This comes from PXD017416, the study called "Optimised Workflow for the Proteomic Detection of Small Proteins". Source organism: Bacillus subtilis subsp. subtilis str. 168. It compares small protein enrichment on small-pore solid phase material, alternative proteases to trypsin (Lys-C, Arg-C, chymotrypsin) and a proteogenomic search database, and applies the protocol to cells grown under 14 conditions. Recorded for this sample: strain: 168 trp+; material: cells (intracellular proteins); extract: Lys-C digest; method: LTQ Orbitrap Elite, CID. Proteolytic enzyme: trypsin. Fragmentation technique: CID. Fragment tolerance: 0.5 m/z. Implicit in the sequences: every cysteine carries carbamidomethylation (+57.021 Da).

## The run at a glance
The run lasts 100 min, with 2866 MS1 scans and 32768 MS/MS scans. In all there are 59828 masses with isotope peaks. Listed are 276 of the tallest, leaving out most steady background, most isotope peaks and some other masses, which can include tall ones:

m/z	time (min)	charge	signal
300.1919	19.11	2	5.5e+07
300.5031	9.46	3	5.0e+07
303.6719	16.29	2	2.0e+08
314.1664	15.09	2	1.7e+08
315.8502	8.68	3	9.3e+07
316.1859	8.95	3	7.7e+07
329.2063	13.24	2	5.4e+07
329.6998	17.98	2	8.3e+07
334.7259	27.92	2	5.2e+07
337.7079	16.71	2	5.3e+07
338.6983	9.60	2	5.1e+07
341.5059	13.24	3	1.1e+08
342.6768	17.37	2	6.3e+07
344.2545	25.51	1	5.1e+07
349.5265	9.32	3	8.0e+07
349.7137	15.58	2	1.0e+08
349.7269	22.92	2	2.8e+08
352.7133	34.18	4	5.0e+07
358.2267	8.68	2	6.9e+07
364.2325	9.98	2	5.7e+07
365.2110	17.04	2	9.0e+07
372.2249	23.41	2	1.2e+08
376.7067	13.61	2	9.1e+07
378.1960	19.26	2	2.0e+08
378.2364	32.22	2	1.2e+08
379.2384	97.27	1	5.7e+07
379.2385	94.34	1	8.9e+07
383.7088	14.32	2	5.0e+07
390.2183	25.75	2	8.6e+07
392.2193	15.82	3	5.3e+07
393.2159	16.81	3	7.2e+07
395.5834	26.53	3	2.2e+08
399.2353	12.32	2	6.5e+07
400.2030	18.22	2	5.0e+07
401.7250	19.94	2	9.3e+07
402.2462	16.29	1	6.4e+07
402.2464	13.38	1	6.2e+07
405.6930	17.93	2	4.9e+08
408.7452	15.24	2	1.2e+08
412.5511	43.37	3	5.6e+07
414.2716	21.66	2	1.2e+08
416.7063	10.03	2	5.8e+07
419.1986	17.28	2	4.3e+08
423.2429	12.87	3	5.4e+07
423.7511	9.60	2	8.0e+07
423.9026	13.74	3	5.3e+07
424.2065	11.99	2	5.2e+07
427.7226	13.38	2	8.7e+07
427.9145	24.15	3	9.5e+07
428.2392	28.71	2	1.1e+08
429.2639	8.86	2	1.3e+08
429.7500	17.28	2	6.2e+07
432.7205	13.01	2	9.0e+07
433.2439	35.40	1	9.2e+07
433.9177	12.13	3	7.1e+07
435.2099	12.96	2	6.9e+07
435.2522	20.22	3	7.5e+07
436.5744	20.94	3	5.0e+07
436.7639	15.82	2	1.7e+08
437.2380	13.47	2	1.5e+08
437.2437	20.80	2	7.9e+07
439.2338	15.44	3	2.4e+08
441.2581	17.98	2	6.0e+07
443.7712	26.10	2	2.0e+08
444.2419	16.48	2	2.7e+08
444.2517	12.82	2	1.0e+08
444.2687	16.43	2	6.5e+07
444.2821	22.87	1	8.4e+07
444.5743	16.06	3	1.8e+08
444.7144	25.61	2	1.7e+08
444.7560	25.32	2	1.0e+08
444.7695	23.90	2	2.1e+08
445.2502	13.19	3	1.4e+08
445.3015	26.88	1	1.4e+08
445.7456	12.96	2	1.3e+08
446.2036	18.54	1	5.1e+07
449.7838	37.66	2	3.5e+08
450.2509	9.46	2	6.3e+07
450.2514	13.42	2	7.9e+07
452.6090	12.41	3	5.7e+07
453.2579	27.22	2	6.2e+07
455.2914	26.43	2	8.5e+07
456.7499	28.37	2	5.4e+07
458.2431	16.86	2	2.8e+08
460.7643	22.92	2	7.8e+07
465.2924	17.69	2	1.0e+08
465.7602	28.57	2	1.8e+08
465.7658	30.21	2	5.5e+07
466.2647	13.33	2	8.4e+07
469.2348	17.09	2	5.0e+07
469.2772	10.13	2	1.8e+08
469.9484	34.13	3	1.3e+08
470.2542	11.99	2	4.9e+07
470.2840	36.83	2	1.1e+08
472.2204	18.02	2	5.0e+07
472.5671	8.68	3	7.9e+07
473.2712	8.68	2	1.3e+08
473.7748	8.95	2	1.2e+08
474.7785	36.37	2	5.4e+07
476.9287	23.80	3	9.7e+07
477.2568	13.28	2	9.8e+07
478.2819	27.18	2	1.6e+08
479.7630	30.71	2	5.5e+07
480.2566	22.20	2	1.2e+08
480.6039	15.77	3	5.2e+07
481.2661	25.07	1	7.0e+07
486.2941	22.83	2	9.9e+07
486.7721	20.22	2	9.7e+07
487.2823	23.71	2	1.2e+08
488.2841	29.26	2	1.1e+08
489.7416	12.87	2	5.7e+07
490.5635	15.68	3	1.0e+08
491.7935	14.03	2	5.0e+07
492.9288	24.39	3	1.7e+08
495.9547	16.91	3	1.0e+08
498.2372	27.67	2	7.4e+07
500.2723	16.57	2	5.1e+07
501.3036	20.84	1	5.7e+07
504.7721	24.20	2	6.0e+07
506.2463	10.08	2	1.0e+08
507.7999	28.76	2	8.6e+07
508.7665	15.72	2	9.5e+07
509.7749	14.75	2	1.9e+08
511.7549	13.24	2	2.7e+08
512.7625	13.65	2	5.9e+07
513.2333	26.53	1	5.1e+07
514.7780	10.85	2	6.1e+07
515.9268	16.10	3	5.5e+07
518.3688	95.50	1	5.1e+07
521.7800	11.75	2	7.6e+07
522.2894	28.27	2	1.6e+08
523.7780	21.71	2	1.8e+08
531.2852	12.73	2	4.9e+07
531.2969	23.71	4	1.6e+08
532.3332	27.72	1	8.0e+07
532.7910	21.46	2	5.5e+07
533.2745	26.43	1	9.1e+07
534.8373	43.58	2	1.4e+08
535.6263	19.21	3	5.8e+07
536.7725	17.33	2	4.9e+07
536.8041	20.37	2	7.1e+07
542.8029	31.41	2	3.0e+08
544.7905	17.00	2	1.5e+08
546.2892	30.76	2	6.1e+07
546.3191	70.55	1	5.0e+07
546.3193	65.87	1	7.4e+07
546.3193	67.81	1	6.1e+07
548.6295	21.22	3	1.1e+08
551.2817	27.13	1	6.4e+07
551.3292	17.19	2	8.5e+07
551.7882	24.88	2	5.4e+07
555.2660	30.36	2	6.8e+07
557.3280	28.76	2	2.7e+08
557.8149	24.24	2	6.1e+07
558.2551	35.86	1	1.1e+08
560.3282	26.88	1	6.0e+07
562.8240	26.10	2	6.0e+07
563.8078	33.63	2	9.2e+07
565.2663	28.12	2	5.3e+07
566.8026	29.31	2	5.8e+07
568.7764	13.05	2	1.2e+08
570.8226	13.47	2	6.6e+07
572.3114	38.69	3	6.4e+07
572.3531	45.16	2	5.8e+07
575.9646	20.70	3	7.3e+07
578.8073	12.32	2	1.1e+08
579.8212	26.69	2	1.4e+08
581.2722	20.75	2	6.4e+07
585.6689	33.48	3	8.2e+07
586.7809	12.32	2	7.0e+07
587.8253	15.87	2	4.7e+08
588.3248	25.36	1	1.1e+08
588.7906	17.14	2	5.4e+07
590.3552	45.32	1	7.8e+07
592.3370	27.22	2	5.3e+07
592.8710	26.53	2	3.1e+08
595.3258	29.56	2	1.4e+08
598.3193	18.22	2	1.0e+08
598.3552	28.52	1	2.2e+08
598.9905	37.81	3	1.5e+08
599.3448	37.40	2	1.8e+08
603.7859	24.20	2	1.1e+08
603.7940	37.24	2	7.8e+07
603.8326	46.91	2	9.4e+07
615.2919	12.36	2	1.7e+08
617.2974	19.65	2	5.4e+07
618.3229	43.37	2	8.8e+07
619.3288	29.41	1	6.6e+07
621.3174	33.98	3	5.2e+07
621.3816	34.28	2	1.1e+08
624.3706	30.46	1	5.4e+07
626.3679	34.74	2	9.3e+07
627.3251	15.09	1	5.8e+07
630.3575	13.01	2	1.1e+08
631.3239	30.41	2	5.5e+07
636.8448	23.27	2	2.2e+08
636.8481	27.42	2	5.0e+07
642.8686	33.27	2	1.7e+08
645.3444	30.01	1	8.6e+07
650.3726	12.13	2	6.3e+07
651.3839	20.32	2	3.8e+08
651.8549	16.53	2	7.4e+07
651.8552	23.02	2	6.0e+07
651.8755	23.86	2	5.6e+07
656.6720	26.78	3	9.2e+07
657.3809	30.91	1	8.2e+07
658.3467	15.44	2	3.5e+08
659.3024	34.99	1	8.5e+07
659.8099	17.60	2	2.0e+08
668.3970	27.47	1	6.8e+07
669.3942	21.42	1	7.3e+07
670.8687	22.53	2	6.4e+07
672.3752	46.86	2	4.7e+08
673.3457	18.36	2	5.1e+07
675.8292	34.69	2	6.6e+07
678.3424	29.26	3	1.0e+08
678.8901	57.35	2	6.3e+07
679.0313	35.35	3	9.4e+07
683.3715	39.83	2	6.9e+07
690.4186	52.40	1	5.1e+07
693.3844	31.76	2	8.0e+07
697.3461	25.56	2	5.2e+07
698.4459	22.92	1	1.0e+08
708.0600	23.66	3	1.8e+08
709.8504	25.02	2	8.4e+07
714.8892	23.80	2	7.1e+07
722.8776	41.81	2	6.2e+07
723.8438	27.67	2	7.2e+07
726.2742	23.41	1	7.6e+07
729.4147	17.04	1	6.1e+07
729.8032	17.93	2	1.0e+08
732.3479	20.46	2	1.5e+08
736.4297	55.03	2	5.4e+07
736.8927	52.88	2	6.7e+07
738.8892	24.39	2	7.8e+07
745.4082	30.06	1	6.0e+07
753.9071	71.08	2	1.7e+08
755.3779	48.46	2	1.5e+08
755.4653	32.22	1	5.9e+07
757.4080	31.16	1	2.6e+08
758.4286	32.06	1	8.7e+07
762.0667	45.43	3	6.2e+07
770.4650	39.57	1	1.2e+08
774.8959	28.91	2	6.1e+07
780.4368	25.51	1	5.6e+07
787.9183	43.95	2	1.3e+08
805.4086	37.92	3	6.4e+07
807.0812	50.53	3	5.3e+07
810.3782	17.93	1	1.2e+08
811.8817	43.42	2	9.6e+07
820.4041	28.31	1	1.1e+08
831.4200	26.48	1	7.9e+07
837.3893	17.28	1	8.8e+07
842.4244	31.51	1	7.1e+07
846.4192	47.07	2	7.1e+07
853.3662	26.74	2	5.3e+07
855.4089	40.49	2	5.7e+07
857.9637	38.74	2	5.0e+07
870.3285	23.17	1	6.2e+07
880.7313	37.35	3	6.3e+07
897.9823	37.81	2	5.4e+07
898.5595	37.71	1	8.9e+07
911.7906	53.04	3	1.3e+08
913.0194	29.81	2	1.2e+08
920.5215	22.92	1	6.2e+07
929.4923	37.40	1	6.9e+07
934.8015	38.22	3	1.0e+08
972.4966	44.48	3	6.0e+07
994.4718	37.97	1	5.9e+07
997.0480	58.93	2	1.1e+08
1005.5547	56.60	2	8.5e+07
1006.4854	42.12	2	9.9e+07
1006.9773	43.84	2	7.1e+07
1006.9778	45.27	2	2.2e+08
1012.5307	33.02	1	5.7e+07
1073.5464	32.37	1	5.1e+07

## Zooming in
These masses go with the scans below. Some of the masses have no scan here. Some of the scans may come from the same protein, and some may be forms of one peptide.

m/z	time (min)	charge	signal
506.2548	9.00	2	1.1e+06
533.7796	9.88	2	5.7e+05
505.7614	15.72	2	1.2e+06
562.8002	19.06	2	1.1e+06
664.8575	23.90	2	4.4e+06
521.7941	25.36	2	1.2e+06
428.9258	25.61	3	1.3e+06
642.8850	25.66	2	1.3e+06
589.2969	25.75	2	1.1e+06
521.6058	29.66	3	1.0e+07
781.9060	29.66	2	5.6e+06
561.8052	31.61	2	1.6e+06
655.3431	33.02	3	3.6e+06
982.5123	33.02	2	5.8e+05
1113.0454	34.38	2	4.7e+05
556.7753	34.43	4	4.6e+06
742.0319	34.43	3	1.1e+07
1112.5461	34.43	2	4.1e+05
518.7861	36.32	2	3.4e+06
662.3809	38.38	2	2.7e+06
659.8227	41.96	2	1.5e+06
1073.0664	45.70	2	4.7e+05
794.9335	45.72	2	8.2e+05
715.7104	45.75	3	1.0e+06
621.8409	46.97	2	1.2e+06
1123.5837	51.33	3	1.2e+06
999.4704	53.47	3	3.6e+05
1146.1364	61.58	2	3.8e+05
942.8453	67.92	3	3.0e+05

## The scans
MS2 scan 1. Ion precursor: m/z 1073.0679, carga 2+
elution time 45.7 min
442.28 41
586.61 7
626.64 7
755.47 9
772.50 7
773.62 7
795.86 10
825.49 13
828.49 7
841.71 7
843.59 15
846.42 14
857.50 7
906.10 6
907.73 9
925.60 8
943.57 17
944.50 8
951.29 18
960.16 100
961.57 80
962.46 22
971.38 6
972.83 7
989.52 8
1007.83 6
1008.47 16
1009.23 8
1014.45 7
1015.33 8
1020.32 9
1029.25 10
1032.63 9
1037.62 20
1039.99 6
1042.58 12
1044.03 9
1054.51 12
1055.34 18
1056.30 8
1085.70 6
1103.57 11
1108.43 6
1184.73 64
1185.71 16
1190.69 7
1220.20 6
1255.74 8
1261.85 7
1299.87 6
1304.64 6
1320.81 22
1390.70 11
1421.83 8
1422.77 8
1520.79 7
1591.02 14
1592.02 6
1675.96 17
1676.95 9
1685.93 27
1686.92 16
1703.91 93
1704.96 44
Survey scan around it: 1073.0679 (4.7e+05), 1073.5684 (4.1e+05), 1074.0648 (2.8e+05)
Leading candidate: EGYRNILDAASAEEAIPVVK (99%)
From: Transcriptional regulatory protein YvrH (yvrH, P94504)
Peak identities: 442.28 is y4 | 626.64 is y6 | 755.47 is y7 | 828.49 is b7-H2O | 846.42 is b7 | 943.57 is b8-H2O | 961.57 is b8 | 962.46 is b8 iso1 | 1008.47 is y19^2 | 1014.45 is b9-H2O | 1015.33 is b9-NH3 | 1032.63 is b9 | 1042.58 is y10 | 1085.70 is b10-H2O | 1103.57 is b10 | 1184.73 is y12 | 1185.71 is y12 iso1 | 1190.69 is b11 | 1261.85 is b12 | 1299.87 is y13 | 1390.70 is b13 | 1591.02 is b15 | 1592.02 is b15 iso1 | 1675.96 is a16 | 1685.93 is b16-H2O | 1703.91 is b16 | 1704.96 is b16 iso1

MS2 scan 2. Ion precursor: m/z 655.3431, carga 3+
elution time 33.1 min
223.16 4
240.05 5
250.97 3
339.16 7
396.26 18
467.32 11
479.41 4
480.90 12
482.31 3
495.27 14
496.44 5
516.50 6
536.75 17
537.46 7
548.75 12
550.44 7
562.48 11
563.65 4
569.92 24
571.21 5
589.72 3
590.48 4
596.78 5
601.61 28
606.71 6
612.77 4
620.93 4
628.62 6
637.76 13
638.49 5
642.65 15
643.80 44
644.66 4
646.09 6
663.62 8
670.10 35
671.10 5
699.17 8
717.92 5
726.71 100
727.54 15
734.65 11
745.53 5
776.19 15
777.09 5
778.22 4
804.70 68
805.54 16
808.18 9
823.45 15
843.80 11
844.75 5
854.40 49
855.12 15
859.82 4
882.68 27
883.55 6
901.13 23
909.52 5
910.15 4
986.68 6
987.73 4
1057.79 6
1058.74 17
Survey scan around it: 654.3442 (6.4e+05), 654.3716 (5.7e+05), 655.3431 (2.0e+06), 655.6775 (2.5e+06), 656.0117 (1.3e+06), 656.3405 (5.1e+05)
Leading candidate: EQVGVIHGIAHCIAFANK (99%)
From: Enoyl-[acyl-carrier-protein] reductase [NADH] FabI (fabI, P54616)
Peak identities: 396.26 is b4-H2O | 467.32 is b9^2 | 479.41 is y4 | 480.90 is y8^2 | 495.27 is b5-H2O | 496.44 is b5-H2O iso1 | 516.50 is y9^2 | 536.75 is y15^3 | 550.44 is y5 | 562.48 is b11-H2O^2 | 569.92 is y16^3 | 571.21 is b11^2 | 601.61 is y11^2 | 663.62 is y6 | 670.10 is y12^2 | 726.71 is y13^2 | 734.65 is b14-H2O^2 | 776.19 is y14^2 | 804.70 is y15^2 | 808.18 is b15-H2O^2 | 823.45 is y7 | 854.40 is y16^2

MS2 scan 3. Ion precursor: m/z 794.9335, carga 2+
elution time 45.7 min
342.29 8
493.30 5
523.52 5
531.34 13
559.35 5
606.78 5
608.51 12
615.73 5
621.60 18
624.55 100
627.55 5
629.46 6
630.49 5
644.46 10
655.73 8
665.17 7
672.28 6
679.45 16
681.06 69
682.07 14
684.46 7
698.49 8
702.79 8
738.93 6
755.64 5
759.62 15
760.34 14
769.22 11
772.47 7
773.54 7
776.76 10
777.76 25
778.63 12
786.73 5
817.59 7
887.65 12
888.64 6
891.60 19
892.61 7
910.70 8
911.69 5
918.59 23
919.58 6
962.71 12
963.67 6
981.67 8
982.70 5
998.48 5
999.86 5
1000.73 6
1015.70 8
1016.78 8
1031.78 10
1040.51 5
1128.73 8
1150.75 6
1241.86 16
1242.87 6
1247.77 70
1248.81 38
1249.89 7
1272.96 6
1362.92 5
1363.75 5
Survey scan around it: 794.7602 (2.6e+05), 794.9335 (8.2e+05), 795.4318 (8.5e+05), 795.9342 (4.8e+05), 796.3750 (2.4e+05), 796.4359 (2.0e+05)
Leading candidate: VEIPSTAVIADQFAK (99%)
From: Phosphoenolpyruvate-protein phosphotransferase (ptsI, P08838)
Peak identities: 342.29 is b3 | 493.30 is y4 | 608.51 is y5 | 624.55 is y12^2 | 627.55 is b6 | 679.45 is y6 | 681.06 is y13^2 | 698.49 is b7 | 891.60 is y8 | 910.70 is b9 | 911.69 is b9 iso1 | 962.71 is y9 | 981.67 is b10 | 982.70 is b10 iso1 | 1150.75 is y11 | 1247.77 is y12 | 1248.81 is y12 iso1

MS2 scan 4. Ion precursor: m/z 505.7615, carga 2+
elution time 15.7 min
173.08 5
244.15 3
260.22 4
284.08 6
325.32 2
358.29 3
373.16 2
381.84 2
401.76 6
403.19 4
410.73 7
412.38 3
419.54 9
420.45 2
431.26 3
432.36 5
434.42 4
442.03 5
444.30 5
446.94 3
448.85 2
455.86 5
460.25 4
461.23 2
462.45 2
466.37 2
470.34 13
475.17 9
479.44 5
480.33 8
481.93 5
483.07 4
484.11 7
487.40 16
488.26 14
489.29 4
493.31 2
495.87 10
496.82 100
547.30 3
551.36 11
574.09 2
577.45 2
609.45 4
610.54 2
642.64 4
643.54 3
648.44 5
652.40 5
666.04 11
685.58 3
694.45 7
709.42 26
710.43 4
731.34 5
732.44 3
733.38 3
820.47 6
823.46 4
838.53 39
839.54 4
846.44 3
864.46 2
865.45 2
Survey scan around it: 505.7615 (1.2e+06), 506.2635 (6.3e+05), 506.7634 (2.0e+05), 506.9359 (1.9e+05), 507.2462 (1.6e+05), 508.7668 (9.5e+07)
Leading candidate: ATEGTAGYLK (99%)
From: Carbamoyl phosphate synthase pyrimidine-specific large chain (pyrAB, P25994)
Peak identities: 173.08 is b2 | 260.22 is y2 | 284.08 is b3-H2O | 460.25 is b5 | 470.34 is y9^2 | 480.33 is y4 | 496.82 is prec-H2O^2 | 551.36 is y5 | 652.40 is y6 | 709.42 is y7 | 710.43 is y7 iso1 | 820.47 is y8-H2O | 838.53 is y8 | 839.54 is y8 iso1 | 846.44 is b9-H2O | 864.46 is b9

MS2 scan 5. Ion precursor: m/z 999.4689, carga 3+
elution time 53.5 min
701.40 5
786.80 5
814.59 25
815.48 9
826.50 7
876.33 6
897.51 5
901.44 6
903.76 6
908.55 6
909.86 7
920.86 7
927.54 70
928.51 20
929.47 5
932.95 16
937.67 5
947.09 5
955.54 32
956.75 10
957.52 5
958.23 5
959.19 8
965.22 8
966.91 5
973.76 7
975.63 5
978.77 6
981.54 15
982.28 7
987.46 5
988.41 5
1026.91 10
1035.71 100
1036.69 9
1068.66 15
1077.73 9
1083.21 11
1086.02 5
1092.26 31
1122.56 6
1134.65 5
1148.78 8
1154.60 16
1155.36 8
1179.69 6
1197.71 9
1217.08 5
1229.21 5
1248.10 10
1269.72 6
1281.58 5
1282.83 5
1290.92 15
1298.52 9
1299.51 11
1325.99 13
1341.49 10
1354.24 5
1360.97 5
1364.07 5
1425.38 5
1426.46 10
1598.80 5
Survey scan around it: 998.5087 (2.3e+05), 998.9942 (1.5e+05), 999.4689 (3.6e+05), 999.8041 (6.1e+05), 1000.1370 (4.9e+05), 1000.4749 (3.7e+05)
Leading candidate: DRNDSIILPCDVTNDAEIETCFASIK (90%)
From: Enoyl-[acyl-carrier-protein] reductase [NADH] FabI (fabI, P54616)
Peak identities: 701.40 is b6 | 814.59 is b7 | 815.48 is b7 iso1 | 826.50 is y7 | 927.54 is b8 | 928.51 is b8 iso1 | 955.54 is y8 | 965.22 is b17^2 | 1035.71 is y18^2 | 1068.66 is y9 | 1083.21 is y19-H2O^2 | 1086.02 is b19^2 | 1092.26 is y19^2 | 1148.78 is y20^2 | 1179.69 is y10-H2O | 1197.71 is y10 | 1325.99 is b23^2 | 1354.24 is y24-H2O^2 | 1598.80 is y14

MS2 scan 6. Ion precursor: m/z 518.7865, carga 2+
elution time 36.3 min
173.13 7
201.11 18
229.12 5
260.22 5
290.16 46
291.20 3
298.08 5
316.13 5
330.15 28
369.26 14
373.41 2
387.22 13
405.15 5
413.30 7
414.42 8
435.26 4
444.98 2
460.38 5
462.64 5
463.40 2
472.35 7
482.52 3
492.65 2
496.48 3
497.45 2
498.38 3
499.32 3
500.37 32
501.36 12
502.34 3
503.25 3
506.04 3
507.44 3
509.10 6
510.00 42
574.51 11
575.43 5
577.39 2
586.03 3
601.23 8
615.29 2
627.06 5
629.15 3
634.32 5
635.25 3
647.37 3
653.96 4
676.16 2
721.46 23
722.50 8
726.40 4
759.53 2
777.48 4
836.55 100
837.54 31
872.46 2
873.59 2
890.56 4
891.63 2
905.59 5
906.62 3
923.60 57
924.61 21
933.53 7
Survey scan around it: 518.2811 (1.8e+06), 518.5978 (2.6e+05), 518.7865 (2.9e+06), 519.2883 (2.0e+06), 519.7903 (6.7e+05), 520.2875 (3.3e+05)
Leading candidate: ISDFNSILK (99%)
From: Enoyl-[acyl-carrier-protein] reductase [NADH] FabI (fabI, P54616)
Peak identities: 173.13 is a2 | 201.11 is b2 | 260.22 is y2 | 298.08 is b3-H2O | 316.13 is b3 | 373.41 is y3 | 460.38 is y4 | 510.00 is prec-H2O^2 | 574.51 is y5 | 575.43 is y5 iso1 | 577.39 is b5 | 647.37 is b6-NH3 | 721.46 is y6 | 722.50 is y6 iso1 | 759.53 is b7-H2O | 777.48 is b7 | 836.55 is y7 | 837.54 is y7 iso1 | 872.46 is b8-H2O | 873.59 is b8-NH3 | 890.56 is b8 | 891.63 is b8 iso1 | 905.59 is y8-H2O | 923.60 is y8 | 924.61 is y8 iso1

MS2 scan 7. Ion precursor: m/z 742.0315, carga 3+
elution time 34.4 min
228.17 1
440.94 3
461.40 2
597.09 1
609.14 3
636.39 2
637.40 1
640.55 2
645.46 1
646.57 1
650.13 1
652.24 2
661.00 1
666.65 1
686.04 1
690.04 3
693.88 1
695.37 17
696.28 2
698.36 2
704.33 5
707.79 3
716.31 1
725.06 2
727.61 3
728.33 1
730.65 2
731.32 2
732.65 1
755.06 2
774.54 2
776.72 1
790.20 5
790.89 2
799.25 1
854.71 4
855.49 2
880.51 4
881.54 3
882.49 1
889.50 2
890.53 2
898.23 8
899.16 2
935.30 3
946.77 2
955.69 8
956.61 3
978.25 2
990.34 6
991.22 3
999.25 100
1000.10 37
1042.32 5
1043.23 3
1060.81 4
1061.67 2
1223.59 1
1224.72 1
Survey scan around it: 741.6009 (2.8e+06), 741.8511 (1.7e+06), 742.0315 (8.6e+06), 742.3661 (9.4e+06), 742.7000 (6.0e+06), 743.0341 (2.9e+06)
Leading candidate: NISDSEAEVSRFDEAIARSK (99%)
From: Phosphoenolpyruvate-protein phosphotransferase (ptsI, P08838)
Peak identities: 690.04 is y12^2 | 704.33 is y19^3 | 854.71 is y15^2 | 898.23 is y16^2 | 955.69 is y17^2 | 999.25 is y18^2

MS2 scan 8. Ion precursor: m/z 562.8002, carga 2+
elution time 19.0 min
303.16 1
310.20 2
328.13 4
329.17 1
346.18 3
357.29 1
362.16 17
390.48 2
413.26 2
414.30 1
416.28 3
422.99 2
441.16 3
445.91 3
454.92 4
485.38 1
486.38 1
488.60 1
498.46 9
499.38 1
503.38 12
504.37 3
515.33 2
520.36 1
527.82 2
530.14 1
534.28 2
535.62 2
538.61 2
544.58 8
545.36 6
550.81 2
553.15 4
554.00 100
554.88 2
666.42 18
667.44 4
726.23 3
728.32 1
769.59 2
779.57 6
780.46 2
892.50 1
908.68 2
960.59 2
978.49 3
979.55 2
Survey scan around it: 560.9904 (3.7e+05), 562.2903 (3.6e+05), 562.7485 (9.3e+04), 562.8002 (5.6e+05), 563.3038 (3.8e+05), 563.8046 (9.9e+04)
Leading candidate: ESELYSLRK (99%)
From: Carbamoyl phosphate synthase pyrimidine-specific large chain (pyrAB, P25994)
Peak identities: 328.13 is b3-H2O | 346.18 is b3 | 390.48 is y6^2 | 416.28 is y3 | 441.16 is b4-H2O | 445.91 is y7-H2O^2 | 454.92 is y7^2 | 498.46 is y8^2 | 503.38 is y4 | 504.37 is y4 iso1 | 554.00 is prec-H2O^2 | 666.42 is y5 | 667.44 is y5 iso1 | 779.57 is y6 | 780.46 is y6 iso1 | 978.49 is b8 | 979.55 is b8 iso1

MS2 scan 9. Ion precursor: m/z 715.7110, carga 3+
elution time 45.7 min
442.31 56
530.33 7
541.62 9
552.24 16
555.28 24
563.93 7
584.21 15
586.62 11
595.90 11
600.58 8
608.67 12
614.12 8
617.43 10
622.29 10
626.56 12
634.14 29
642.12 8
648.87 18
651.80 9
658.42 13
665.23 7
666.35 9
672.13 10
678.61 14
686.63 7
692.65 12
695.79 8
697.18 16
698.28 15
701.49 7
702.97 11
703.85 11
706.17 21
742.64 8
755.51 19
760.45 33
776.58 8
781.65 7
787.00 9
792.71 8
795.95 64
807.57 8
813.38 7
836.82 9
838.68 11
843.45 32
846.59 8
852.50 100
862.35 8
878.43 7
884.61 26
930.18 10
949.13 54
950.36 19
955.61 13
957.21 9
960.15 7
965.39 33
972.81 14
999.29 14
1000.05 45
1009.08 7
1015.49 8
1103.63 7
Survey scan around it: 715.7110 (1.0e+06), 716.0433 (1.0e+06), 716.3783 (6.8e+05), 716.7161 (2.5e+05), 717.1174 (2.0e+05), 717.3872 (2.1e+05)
Same neutral mass as scan 1, in a different charge state and at about the same time. The peaks in common include that scan's b7, b10, y4, y6 and y7.
Leading candidate: EGYRNILDAASAEEAIPVVK (99%)
From: Transcriptional regulatory protein YvrH (yvrH, P94504)
Peak identities: 442.31 is y4 | 552.24 is b10^2 | 595.90 is b11^2 | 626.56 is y6 | 695.79 is b13^2 | 755.51 is y7 | 760.45 is b14^2 | 787.00 is b15-H2O^2 | 795.95 is b15^2 | 843.45 is b16-H2O^2 | 846.59 is b7 | 852.50 is b16^2 | 884.61 is y8 | 955.61 is y9 | 1000.05 is b19^2 | 1015.49 is b9-NH3 | 1103.63 is b10

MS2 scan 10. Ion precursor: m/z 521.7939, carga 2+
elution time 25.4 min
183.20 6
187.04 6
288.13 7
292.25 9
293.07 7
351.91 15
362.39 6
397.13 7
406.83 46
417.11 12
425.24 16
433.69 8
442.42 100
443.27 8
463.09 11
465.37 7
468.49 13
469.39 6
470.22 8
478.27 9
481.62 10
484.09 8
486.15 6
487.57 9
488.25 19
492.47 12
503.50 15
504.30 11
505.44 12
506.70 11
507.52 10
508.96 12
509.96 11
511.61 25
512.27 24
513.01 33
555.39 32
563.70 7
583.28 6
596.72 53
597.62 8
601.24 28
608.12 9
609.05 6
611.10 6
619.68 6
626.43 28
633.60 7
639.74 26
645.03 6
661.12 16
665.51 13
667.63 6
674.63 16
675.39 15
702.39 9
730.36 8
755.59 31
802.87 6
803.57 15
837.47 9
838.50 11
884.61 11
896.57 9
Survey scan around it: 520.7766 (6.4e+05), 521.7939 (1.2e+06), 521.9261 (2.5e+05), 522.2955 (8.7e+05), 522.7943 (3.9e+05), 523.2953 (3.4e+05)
Against scan 9, this peptide measures about 1102.54 Da lighter. Recurring here: that scan's y4, y6, y7 and y8.
Leading candidate: SAEEAIPVVK (99%)
From: Transcriptional regulatory protein YvrH (yvrH, P94504)
Peak identities: 288.13 is b3 | 417.11 is b4 | 425.24 is y4-NH3 | 442.42 is y4 | 443.27 is y4 iso1 | 470.22 is b5-H2O | 478.27 is y9^2 | 488.25 is b5 | 513.01 is prec-H2O^2 | 555.39 is y5 | 583.28 is b6-H2O | 601.24 is b6 | 626.43 is y6 | 755.59 is y7 | 884.61 is y8 | 896.57 is b9

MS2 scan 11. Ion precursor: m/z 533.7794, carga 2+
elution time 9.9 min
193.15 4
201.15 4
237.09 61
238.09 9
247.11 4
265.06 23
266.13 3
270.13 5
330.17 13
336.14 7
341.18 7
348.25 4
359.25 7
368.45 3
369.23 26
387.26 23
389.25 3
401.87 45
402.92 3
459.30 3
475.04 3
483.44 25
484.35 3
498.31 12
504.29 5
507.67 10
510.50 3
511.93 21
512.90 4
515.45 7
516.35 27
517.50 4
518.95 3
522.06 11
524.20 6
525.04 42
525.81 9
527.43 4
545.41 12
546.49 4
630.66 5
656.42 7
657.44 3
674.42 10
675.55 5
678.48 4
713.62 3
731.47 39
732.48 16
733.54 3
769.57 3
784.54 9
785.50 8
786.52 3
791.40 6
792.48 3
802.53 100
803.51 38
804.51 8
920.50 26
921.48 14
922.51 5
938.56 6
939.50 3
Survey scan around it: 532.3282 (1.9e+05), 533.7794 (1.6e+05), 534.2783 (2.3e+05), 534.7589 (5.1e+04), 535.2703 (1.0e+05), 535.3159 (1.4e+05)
Leading candidate: TYAGERLEK (99%)
From: Enoyl-[acyl-carrier-protein] reductase [NADH] FabI (fabI, P54616)
Peak identities: 237.09 is a2 | 247.11 is b2-H2O | 265.06 is b2 | 336.14 is b3 | 389.25 is y3 | 401.87 is y7^2 | 483.44 is y8^2 | 504.29 is b5-H2O | 525.04 is prec-H2O^2 | 527.43 is y4-H2O | 545.41 is y4 | 546.49 is y4 iso1 | 656.42 is y5-H2O | 674.42 is y5 | 675.55 is y5 iso1 | 678.48 is b6 | 731.47 is y6 | 732.48 is y6 iso1 | 784.54 is y7-H2O | 791.40 is b7 | 792.48 is b7 iso1 | 802.53 is y7 | 803.51 is y7 iso1 | 920.50 is b8 | 921.48 is b8 iso1

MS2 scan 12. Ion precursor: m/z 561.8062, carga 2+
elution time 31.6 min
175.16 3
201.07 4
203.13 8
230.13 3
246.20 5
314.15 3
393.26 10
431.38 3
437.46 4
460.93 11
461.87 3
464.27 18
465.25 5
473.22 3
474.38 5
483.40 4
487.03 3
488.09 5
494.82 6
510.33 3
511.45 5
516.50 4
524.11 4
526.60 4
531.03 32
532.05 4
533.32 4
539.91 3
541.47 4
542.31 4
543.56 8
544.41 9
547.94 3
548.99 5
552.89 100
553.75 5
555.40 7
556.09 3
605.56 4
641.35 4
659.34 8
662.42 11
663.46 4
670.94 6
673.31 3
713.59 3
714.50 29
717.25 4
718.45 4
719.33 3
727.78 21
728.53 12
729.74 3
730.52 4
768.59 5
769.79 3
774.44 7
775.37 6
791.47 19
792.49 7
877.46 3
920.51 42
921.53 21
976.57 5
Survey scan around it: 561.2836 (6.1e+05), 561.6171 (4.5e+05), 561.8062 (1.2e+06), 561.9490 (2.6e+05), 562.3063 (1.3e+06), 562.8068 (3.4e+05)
Leading candidate: TTEEVVAFVK (99%)
From: Phosphoenolpyruvate-protein phosphotransferase (ptsI, P08838)
Peak identities: 175.16 is a2 | 203.13 is b2 | 246.20 is y2 | 314.15 is b3-H2O | 393.26 is y3 | 460.93 is y8^2 | 464.27 is y4 | 465.25 is y4 iso1 | 542.31 is b5-H2O | 552.89 is prec-H2O^2 | 641.35 is b6-H2O | 659.34 is b6 | 662.42 is y6 | 663.46 is y6 iso1 | 774.44 is y7-NH3 | 791.47 is y7 | 792.49 is y7 iso1 | 877.46 is b8 | 920.51 is y8 | 921.53 is y8 iso1 | 976.57 is b9

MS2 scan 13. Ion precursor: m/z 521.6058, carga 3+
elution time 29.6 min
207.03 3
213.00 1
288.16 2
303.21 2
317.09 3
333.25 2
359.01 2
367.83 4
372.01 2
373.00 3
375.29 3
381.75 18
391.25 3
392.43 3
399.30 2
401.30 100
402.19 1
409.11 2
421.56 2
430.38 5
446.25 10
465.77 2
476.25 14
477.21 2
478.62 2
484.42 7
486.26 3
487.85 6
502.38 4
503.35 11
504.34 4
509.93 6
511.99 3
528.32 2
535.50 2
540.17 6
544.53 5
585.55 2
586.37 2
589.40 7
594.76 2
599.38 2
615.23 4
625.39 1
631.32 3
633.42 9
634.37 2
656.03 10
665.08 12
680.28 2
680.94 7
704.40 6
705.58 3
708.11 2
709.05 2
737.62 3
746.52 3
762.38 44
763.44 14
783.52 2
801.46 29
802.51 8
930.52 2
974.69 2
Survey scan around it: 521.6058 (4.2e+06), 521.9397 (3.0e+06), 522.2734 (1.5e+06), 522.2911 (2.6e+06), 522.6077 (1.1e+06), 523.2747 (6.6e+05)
Leading candidate: AYRLEEPDLTVEK (99%)
From: Phosphoenolpyruvate-protein phosphotransferase (ptsI, P08838)
Peak identities: 375.29 is y3 | 381.75 is b6^2 | 391.25 is b3 | 401.30 is y7^2 | 430.38 is b7^2 | 476.25 is y4 | 477.21 is y4 iso1 | 486.26 is b4-H2O | 487.85 is b8^2 | 544.53 is b9^2 | 589.40 is y5 | 633.42 is b5 | 634.37 is b5 iso1 | 656.03 is y11-H2O^2 | 665.08 is y11^2 | 704.40 is y6 | 705.58 is y6 iso1 | 746.52 is y12^2 | 762.38 is b6 | 763.44 is b6 iso1 | 801.46 is y7 | 802.51 is y7 iso1 | 930.52 is y8

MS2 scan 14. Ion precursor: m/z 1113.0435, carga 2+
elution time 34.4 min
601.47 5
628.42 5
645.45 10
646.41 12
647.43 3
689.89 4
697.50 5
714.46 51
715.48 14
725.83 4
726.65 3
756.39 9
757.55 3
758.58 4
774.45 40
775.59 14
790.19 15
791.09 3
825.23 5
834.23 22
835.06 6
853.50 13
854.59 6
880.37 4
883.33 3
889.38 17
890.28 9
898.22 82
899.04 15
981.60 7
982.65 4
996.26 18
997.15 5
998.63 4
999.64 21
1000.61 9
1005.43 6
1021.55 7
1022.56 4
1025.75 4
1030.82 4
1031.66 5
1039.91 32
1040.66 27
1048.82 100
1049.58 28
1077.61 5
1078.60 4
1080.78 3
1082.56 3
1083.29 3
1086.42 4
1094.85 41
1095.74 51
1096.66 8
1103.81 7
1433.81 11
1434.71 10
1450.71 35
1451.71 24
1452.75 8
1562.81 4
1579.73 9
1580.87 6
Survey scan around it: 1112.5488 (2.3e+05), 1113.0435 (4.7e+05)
Leading candidate: NISDSEAEVSRFDEAIARSK via the M+1 peak (85%); or N[+0.9840]ISDSEAEVSRFDEAIARSK (15%)
From: Phosphoenolpyruvate-protein phosphotransferase (ptsI, P08838)
Peak identities (first sequence): 645.45 is y6 | 646.41 is b6 | 647.43 is b6 iso1 | 689.89 is y12^2 | 756.39 is y7-H2O | 774.45 is y7 | 775.59 is y7 iso1 | 790.19 is y14^2 | 889.38 is y8 | 890.28 is y8 iso1 | 898.22 is y16^2 | 996.26 is b18^2 | 1450.71 is b13 | 1451.71 is b13 iso1 | 1562.81 is b14-NH3 | 1579.73 is b14 | 1580.87 is b14 iso1

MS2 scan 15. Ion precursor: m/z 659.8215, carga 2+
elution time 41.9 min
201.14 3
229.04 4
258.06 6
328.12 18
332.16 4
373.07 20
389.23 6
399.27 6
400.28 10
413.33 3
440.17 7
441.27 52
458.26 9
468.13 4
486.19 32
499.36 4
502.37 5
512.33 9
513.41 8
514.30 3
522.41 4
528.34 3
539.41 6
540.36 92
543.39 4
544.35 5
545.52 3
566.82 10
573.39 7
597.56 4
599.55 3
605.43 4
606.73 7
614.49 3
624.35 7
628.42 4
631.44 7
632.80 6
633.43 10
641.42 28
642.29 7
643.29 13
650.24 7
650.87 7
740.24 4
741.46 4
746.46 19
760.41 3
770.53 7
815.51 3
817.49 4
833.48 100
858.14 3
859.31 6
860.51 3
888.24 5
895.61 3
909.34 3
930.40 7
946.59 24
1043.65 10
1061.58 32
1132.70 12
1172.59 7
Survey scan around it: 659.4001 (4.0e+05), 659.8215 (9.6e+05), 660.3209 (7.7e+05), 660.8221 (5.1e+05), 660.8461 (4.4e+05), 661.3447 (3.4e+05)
Leading candidate: DAADISDELLEK (99%)
From: Carbamoyl phosphate synthase pyrimidine-specific large chain (pyrAB, P25994)
Peak identities: 373.07 is b4 | 389.23 is y3 | 458.26 is a5 | 468.13 is b5-H2O | 486.19 is b5 | 502.37 is y4 | 566.82 is y10^2 | 573.39 is b6 | 614.49 is y5-NH3 | 631.44 is y5 | 650.87 is prec-H2O^2 | 746.46 is y6 | 815.51 is y7-H2O | 817.49 is b8 | 833.48 is y7 | 930.40 is b9 | 946.59 is y8 | 1043.65 is b10 or y9-H2O | 1061.58 is y9 | 1132.70 is y10 | 1172.59 is b11

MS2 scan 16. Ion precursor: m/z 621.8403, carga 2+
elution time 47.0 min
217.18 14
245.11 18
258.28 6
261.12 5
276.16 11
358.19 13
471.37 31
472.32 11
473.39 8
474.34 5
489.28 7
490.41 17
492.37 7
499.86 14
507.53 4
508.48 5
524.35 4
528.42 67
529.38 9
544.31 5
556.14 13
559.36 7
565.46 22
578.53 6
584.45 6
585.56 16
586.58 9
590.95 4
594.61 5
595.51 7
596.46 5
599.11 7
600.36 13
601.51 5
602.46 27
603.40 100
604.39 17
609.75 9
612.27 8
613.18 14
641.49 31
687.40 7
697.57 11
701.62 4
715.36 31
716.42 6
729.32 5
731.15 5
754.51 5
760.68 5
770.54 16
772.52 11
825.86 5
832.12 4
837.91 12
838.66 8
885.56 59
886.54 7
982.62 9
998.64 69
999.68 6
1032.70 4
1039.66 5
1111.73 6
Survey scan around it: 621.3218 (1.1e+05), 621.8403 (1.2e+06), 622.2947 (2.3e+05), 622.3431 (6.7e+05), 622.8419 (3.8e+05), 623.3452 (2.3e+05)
Leading candidate: MLIDEIGPLGGK (99%)
From: Argininosuccinate lyase (argH, O34858)
Peak identities: 217.18 is a2 | 245.11 is b2 | 261.12 is y3 | 358.19 is b3 | 471.37 is y5 | 472.32 is y5 iso1 | 499.86 is y10^2 | 528.42 is y6 | 529.38 is y6 iso1 | 584.45 is b5-H2O | 602.46 is b5 | 613.18 is prec-H2O^2 | 641.49 is y7 | 715.36 is b6 | 716.42 is b6 iso1 | 754.51 is b7-H2O | 770.54 is y8 | 772.52 is b7 | 885.56 is y9 | 886.54 is y9 iso1 | 982.62 is b9 | 998.64 is y10 | 999.68 is y10 iso1 | 1039.66 is b10 | 1111.73 is y11

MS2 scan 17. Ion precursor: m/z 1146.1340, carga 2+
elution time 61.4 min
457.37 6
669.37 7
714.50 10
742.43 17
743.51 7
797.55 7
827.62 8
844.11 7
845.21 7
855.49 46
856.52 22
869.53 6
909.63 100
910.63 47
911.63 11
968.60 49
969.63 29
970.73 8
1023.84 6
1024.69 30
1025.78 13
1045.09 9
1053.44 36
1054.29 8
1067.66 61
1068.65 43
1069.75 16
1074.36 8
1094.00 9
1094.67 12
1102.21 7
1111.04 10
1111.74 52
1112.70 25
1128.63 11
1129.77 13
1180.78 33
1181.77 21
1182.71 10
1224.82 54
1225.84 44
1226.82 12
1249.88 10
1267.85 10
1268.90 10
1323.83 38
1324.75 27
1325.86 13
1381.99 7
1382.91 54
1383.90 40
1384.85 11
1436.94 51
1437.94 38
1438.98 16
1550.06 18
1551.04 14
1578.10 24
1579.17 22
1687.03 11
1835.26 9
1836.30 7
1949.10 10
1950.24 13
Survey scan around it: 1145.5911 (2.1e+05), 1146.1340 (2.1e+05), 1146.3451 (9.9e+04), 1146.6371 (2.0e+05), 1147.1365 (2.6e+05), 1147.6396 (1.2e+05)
Leading candidate: ADIFSAHLLVLSDPELLNPVK (99%)
From: Phosphoenolpyruvate-protein phosphotransferase (ptsI, P08838)
Peak identities: 457.37 is y4 | 714.50 is a7 | 742.43 is b7 | 743.51 is b7 iso1 | 827.62 is a8 | 844.11 is y15^2 | 855.49 is b8 | 856.52 is b8 iso1 | 909.63 is y8 | 910.63 is y8 iso1 | 968.60 is b9 | 969.63 is b9 iso1 | 1023.84 is b19^2 | 1024.69 is y9 | 1025.78 is y9 iso1 | 1053.44 is y19^2 | 1067.66 is b10 | 1068.65 is b10 iso1 | 1094.67 is y10-NH3 | 1111.04 is y20^2 | 1111.74 is y10 | 1112.70 is y10 iso1 | 1180.78 is b11 | 1181.77 is b11 iso1 | 1224.82 is y11 | 1225.84 is y11 iso1 | 1249.88 is b12-H2O | 1267.85 is b12 | 1268.90 is b12 iso1 | 1323.83 is y12 | 1324.75 is y12 iso1 | 1382.91 is b13 | 1383.90 is b13 iso1 | 1436.94 is y13 | 1437.94 is y13 iso1 | 1550.06 is y14 | 1551.04 is y14 iso1 | 1687.03 is y15 | 1949.10 is b18 | 1950.24 is b18 iso1

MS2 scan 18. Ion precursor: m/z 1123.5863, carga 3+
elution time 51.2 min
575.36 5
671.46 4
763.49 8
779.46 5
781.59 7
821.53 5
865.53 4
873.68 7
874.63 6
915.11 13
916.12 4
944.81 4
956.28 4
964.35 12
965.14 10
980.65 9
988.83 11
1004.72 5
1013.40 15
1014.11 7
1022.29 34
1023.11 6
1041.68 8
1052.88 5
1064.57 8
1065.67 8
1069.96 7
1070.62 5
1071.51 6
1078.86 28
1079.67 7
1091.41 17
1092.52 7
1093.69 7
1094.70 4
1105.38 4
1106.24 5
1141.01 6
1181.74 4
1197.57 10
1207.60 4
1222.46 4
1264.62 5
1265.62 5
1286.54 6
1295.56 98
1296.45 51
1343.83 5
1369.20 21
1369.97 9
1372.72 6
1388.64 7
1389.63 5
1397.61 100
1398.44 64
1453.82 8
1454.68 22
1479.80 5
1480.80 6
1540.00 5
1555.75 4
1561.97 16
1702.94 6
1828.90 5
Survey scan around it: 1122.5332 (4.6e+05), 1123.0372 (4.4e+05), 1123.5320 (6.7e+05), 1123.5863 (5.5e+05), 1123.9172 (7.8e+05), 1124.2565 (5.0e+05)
Leading candidate: FVSQIGFPVIVRPAYTLGGTGGGICSN[+0.9840]ETELK (75%)
From: Carbamoyl phosphate synthase pyrimidine-specific large chain (pyrAB, P25994), if the peptide is right
Peak identities: 575.36 is b5 | 779.46 is b7 | 821.53 is y7 | 1013.40 is y20^2 | 1041.68 is y30^3 | 1070.62 is b10-H2O | 1071.51 is b10-NH3 | 1091.41 is y21^2 | 1141.01 is y22^2 | 1197.57 is y23^2 | 1265.62 is y12 | 1295.56 is y25^2 | 1343.83 is b12 | 1369.20 is y26^2 | 1397.61 is y27^2 | 1454.68 is y28^2 | 1480.80 is y15 | 1561.97 is y30^2

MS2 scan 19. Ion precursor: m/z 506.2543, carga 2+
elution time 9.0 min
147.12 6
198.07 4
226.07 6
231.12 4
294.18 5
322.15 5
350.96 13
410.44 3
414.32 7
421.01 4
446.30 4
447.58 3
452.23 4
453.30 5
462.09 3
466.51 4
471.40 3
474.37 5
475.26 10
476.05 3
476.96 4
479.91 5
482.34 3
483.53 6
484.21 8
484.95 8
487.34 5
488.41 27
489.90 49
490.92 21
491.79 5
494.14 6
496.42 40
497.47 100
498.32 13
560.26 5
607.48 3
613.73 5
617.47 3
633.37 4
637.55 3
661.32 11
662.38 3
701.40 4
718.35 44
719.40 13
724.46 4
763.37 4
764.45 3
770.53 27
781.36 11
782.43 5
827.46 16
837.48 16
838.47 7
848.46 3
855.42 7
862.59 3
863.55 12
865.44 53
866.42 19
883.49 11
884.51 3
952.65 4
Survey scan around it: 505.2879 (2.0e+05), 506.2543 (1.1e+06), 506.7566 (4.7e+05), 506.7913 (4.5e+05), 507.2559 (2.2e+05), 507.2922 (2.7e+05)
Leading candidate: RMSAGGTGFK (99%)
From: Argininosuccinate lyase (argH, O34858)
Peak identities: 147.12 is y1 | 294.18 is y2 | 446.30 is b4 | 452.23 is y4 | 475.26 is a5 | 497.47 is prec-H2O^2 | 560.26 is b6 | 633.37 is a7 | 661.32 is b7 | 662.38 is b7 iso1 | 701.40 is b8-NH3 | 718.35 is b8 | 719.40 is b8 iso1 | 724.46 is y8 | 837.48 is y9-H2O or a9 | 848.46 is b9-NH3 | 855.42 is y9 | 865.44 is b9 | 866.42 is b9 iso1

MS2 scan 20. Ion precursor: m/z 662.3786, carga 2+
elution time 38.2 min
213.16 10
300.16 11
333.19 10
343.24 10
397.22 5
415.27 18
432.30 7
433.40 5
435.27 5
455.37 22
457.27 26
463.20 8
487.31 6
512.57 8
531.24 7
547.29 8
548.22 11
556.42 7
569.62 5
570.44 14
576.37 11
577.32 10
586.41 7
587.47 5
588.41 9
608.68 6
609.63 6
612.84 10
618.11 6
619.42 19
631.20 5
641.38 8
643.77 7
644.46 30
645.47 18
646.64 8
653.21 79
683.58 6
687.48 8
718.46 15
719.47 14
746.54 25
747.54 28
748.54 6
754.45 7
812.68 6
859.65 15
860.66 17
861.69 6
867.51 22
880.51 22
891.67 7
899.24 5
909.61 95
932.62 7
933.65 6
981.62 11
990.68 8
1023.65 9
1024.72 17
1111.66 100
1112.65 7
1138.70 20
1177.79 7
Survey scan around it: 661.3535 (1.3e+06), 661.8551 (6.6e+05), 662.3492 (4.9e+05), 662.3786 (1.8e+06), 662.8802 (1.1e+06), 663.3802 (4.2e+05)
Relative to scan 17, this peptide measures about 967.51 Da lighter. The peaks in common include scan 17's y4, y8, y9 and y10. Shifted by that mass: that scan's b11 to 213.16 (b2 here), b12 to 300.16 (b3 here), b13 to 415.27 (b4 here), b18 to 981.62 (b9 here).
Leading candidate: VLSDPELLNPVK (99%)
From: Phosphoenolpyruvate-protein phosphotransferase (ptsI, P08838)
Peak identities: 213.16 is b2 | 300.16 is b3 | 343.24 is y3 | 397.22 is b4-H2O | 415.27 is b4 | 455.37 is y8^2 | 457.27 is y4 | 556.42 is y10^2 | 570.44 is y5 | 612.84 is y11^2 | 641.38 is b6 | 653.21 is prec-H2O^2 | 683.58 is y6 | 754.45 is b7 | 812.68 is y7 | 867.51 is b8 | 891.67 is y8-H2O | 909.61 is y8 | 981.62 is b9 | 1024.72 is y9 | 1111.66 is y10 | 1112.65 is y10 iso1 | 1177.79 is b11

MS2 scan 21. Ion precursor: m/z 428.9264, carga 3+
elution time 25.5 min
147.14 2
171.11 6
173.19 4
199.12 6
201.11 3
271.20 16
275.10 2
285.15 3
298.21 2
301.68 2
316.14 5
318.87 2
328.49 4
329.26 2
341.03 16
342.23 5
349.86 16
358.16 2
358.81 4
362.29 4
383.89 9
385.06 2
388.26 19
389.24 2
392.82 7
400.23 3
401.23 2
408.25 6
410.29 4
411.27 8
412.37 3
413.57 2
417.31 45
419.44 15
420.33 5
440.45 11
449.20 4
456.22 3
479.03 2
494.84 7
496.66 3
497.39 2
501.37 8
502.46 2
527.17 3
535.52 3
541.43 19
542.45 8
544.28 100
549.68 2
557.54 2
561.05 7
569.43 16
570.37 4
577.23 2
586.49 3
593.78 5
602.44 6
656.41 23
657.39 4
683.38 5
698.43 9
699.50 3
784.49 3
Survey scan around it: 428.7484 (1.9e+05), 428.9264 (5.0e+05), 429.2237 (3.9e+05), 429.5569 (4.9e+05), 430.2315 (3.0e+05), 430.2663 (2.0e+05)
Leading candidate: IREGLNTLLQK (99%)
From: Argininosuccinate lyase (argH, O34858)
Peak identities: 147.14 is y1 | 349.86 is y6-H2O^2 | 383.89 is b7-H2O^2 | 388.26 is y3 | 389.24 is y3 iso1 | 440.45 is b8-H2O^2 | 456.22 is b4 | 501.37 is y4 | 502.46 is y4 iso1 | 569.43 is b5 | 570.37 is b5 iso1 | 602.44 is y5 | 683.38 is b6 | 698.43 is y6-H2O | 699.50 is y6-H2O iso1 | 784.49 is b7

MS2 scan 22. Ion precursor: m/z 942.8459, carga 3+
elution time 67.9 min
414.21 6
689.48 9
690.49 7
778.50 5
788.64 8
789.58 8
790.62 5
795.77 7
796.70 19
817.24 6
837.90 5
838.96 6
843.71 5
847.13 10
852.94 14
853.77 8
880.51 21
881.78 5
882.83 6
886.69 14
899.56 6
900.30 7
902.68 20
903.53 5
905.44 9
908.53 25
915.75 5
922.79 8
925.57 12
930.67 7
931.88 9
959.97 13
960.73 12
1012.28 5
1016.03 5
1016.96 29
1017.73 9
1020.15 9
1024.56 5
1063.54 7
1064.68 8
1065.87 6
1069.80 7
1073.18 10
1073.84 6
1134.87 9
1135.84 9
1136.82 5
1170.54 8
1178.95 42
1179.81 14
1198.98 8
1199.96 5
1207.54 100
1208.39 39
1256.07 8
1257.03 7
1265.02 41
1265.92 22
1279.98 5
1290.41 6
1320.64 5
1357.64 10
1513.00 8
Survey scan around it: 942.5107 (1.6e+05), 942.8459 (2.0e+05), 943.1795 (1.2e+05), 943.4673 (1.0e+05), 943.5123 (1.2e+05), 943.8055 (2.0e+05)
Leading candidate: IGQDGPNLLDVIRN[+0.9840]GEAQFVINTLTK (85%)
From: Carbamoyl phosphate synthase pyrimidine-specific large chain (pyrAB, P25994)
Peak identities: 414.21 is b4 | 689.48 is y6 | 778.50 is b8-NH3 | 788.64 is y7 | 796.70 is y14^2 | 847.13 is b16^2 | 852.94 is y15^2 | 880.51 is a9 or y24-H2O^3 | 882.83 is b17^2 | 902.68 is y16^2 | 905.44 is y25^3 | 908.53 is b9 | 959.97 is y17^2 | 1016.96 is y18^2 | 1020.15 is b19^2 | 1063.54 is y9 | 1069.80 is b20^2 | 1073.18 is y19^2 | 1134.87 is y10 | 1178.95 is y21^2 | 1207.54 is y22^2 | 1265.02 is y23^2 | 1290.41 is b24^2 | 1320.64 is y12 | 1357.64 is y25^2

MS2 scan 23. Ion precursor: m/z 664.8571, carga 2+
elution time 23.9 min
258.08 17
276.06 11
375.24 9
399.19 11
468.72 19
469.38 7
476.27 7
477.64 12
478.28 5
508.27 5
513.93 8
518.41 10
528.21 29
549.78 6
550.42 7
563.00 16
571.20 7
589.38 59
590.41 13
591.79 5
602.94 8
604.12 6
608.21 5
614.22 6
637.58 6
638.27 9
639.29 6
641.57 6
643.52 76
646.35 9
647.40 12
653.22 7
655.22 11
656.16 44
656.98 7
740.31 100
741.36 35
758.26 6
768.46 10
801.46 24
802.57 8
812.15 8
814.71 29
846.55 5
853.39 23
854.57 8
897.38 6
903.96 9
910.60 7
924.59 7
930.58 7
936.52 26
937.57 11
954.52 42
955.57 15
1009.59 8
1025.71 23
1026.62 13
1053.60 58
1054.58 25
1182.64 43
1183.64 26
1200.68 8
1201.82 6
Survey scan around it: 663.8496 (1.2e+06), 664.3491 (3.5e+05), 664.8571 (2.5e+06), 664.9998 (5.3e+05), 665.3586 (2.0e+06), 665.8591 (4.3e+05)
Against scan 13, this peptide measures about 234.10 Da lighter. Shared peaks include scan 13's y3, y4, y5, y7 and y8. Moved by the same mass: scan 13's b5 to 399.19 (b3 here), b6 to 528.21 (b4 here).
Leading candidate: RLEEPDLTVEK (99%)
From: Phosphoenolpyruvate-protein phosphotransferase (ptsI, P08838)
Peak identities: 258.08 is y2-H2O | 276.06 is y2 | 375.24 is y3 | 399.19 is b3 | 476.27 is y4 | 528.21 is b4 | 589.38 is y5 | 590.41 is y5 iso1 | 591.79 is b10^2 | 656.16 is prec-H2O^2 | 740.31 is b6 | 741.36 is b6 iso1 | 801.46 is y7 | 802.57 is y7 iso1 | 853.39 is b7 | 854.57 is b7 iso1 | 930.58 is y8 | 936.52 is b8-H2O | 937.57 is b8-H2O iso1 | 954.52 is b8 | 955.57 is b8 iso1 | 1053.60 is b9 | 1054.58 is b9 iso1 | 1182.64 is b10 | 1183.64 is b10 iso1

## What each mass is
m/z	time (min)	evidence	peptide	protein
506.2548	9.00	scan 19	RMSAGGTGFK	argH
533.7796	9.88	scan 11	TYAGERLEK	fabI
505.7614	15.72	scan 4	ATEGTAGYLK	pyrAB
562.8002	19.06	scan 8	ESELYSLRK	pyrAB
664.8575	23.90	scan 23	RLEEPDLTVEK	ptsI
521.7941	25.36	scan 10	SAEEAIPVVK	yvrH
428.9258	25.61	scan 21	IREGLNTLLQK	argH
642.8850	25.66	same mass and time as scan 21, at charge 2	IREGLNTLLQK	argH
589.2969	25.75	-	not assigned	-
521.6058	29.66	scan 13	AYRLEEPDLTVEK	ptsI
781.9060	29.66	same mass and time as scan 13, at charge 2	AYRLEEPDLTVEK	ptsI
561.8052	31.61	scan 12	TTEEVVAFVK	ptsI
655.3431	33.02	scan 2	EQVGVIHGIAHCIAFANK	fabI
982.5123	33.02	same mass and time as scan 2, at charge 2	EQVGVIHGIAHCIAFANK	fabI
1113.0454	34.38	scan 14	NISDSEAEVSRFDEAIARSK via the M+1 peak	ptsI
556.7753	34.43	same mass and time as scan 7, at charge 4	NISDSEAEVSRFDEAIARSK	ptsI
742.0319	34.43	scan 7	NISDSEAEVSRFDEAIARSK	ptsI
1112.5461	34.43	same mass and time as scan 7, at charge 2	NISDSEAEVSRFDEAIARSK	ptsI
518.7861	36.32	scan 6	ISDFNSILK	fabI
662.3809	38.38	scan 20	VLSDPELLNPVK	ptsI
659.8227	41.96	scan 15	DAADISDELLEK	pyrAB
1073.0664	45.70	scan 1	EGYRNILDAASAEEAIPVVK	yvrH
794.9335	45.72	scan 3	VEIPSTAVIADQFAK	ptsI
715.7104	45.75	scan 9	EGYRNILDAASAEEAIPVVK	yvrH
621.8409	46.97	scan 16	MLIDEIGPLGGK	argH
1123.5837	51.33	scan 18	FVSQIGFPVIVRPAYTLGGTGGGICSN[+0.9840]ETELK (uncertain)	pyrAB, if the peptide is right
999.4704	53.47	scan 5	DRNDSIILPCDVTNDAEIETCFASIK	fabI
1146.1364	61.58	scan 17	ADIFSAHLLVLSDPELLNPVK	ptsI
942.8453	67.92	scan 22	IGQDGPNLLDVIRN[+0.9840]GEAQFVINTLTK	pyrAB

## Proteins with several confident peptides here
- Scans 1, 9 and 10: 2 peptides of Transcriptional regulatory protein YvrH (yvrH, P94504). These scans cover residues 26-45 of its 237 residues.
- Scans 2, 5, 6 and 11: 4 peptides of Enoyl-[acyl-carrier-protein] reductase [NADH] FabI (fabI, P54616). These scans cover residues 39-47, 57-100 and 202-210 of its 258 residues.
- Scans 3, 7, 12, 13, 14, 17, 20 and 23: 7 peptides of Phosphoenolpyruvate-protein phosphotransferase (ptsI, P08838). These scans cover residues 18-30, 32-51, 70-90, 430-444 and 557-566 of its 570 residues.
- Scans 4, 8, 15 and 22: 4 peptides of Carbamoyl phosphate synthase pyrimidine-specific large chain (pyrAB, P25994). These scans cover residues 411-422, 503-511, 966-975 and 987-1012 of its 1071 residues. Scan 18 may belong here too.
- Scans 16, 19 and 21: 3 peptides of Argininosuccinate lyase (argH, O34858). These scans cover residues 59-69, 91-102 and 434-443 of its 461 residues.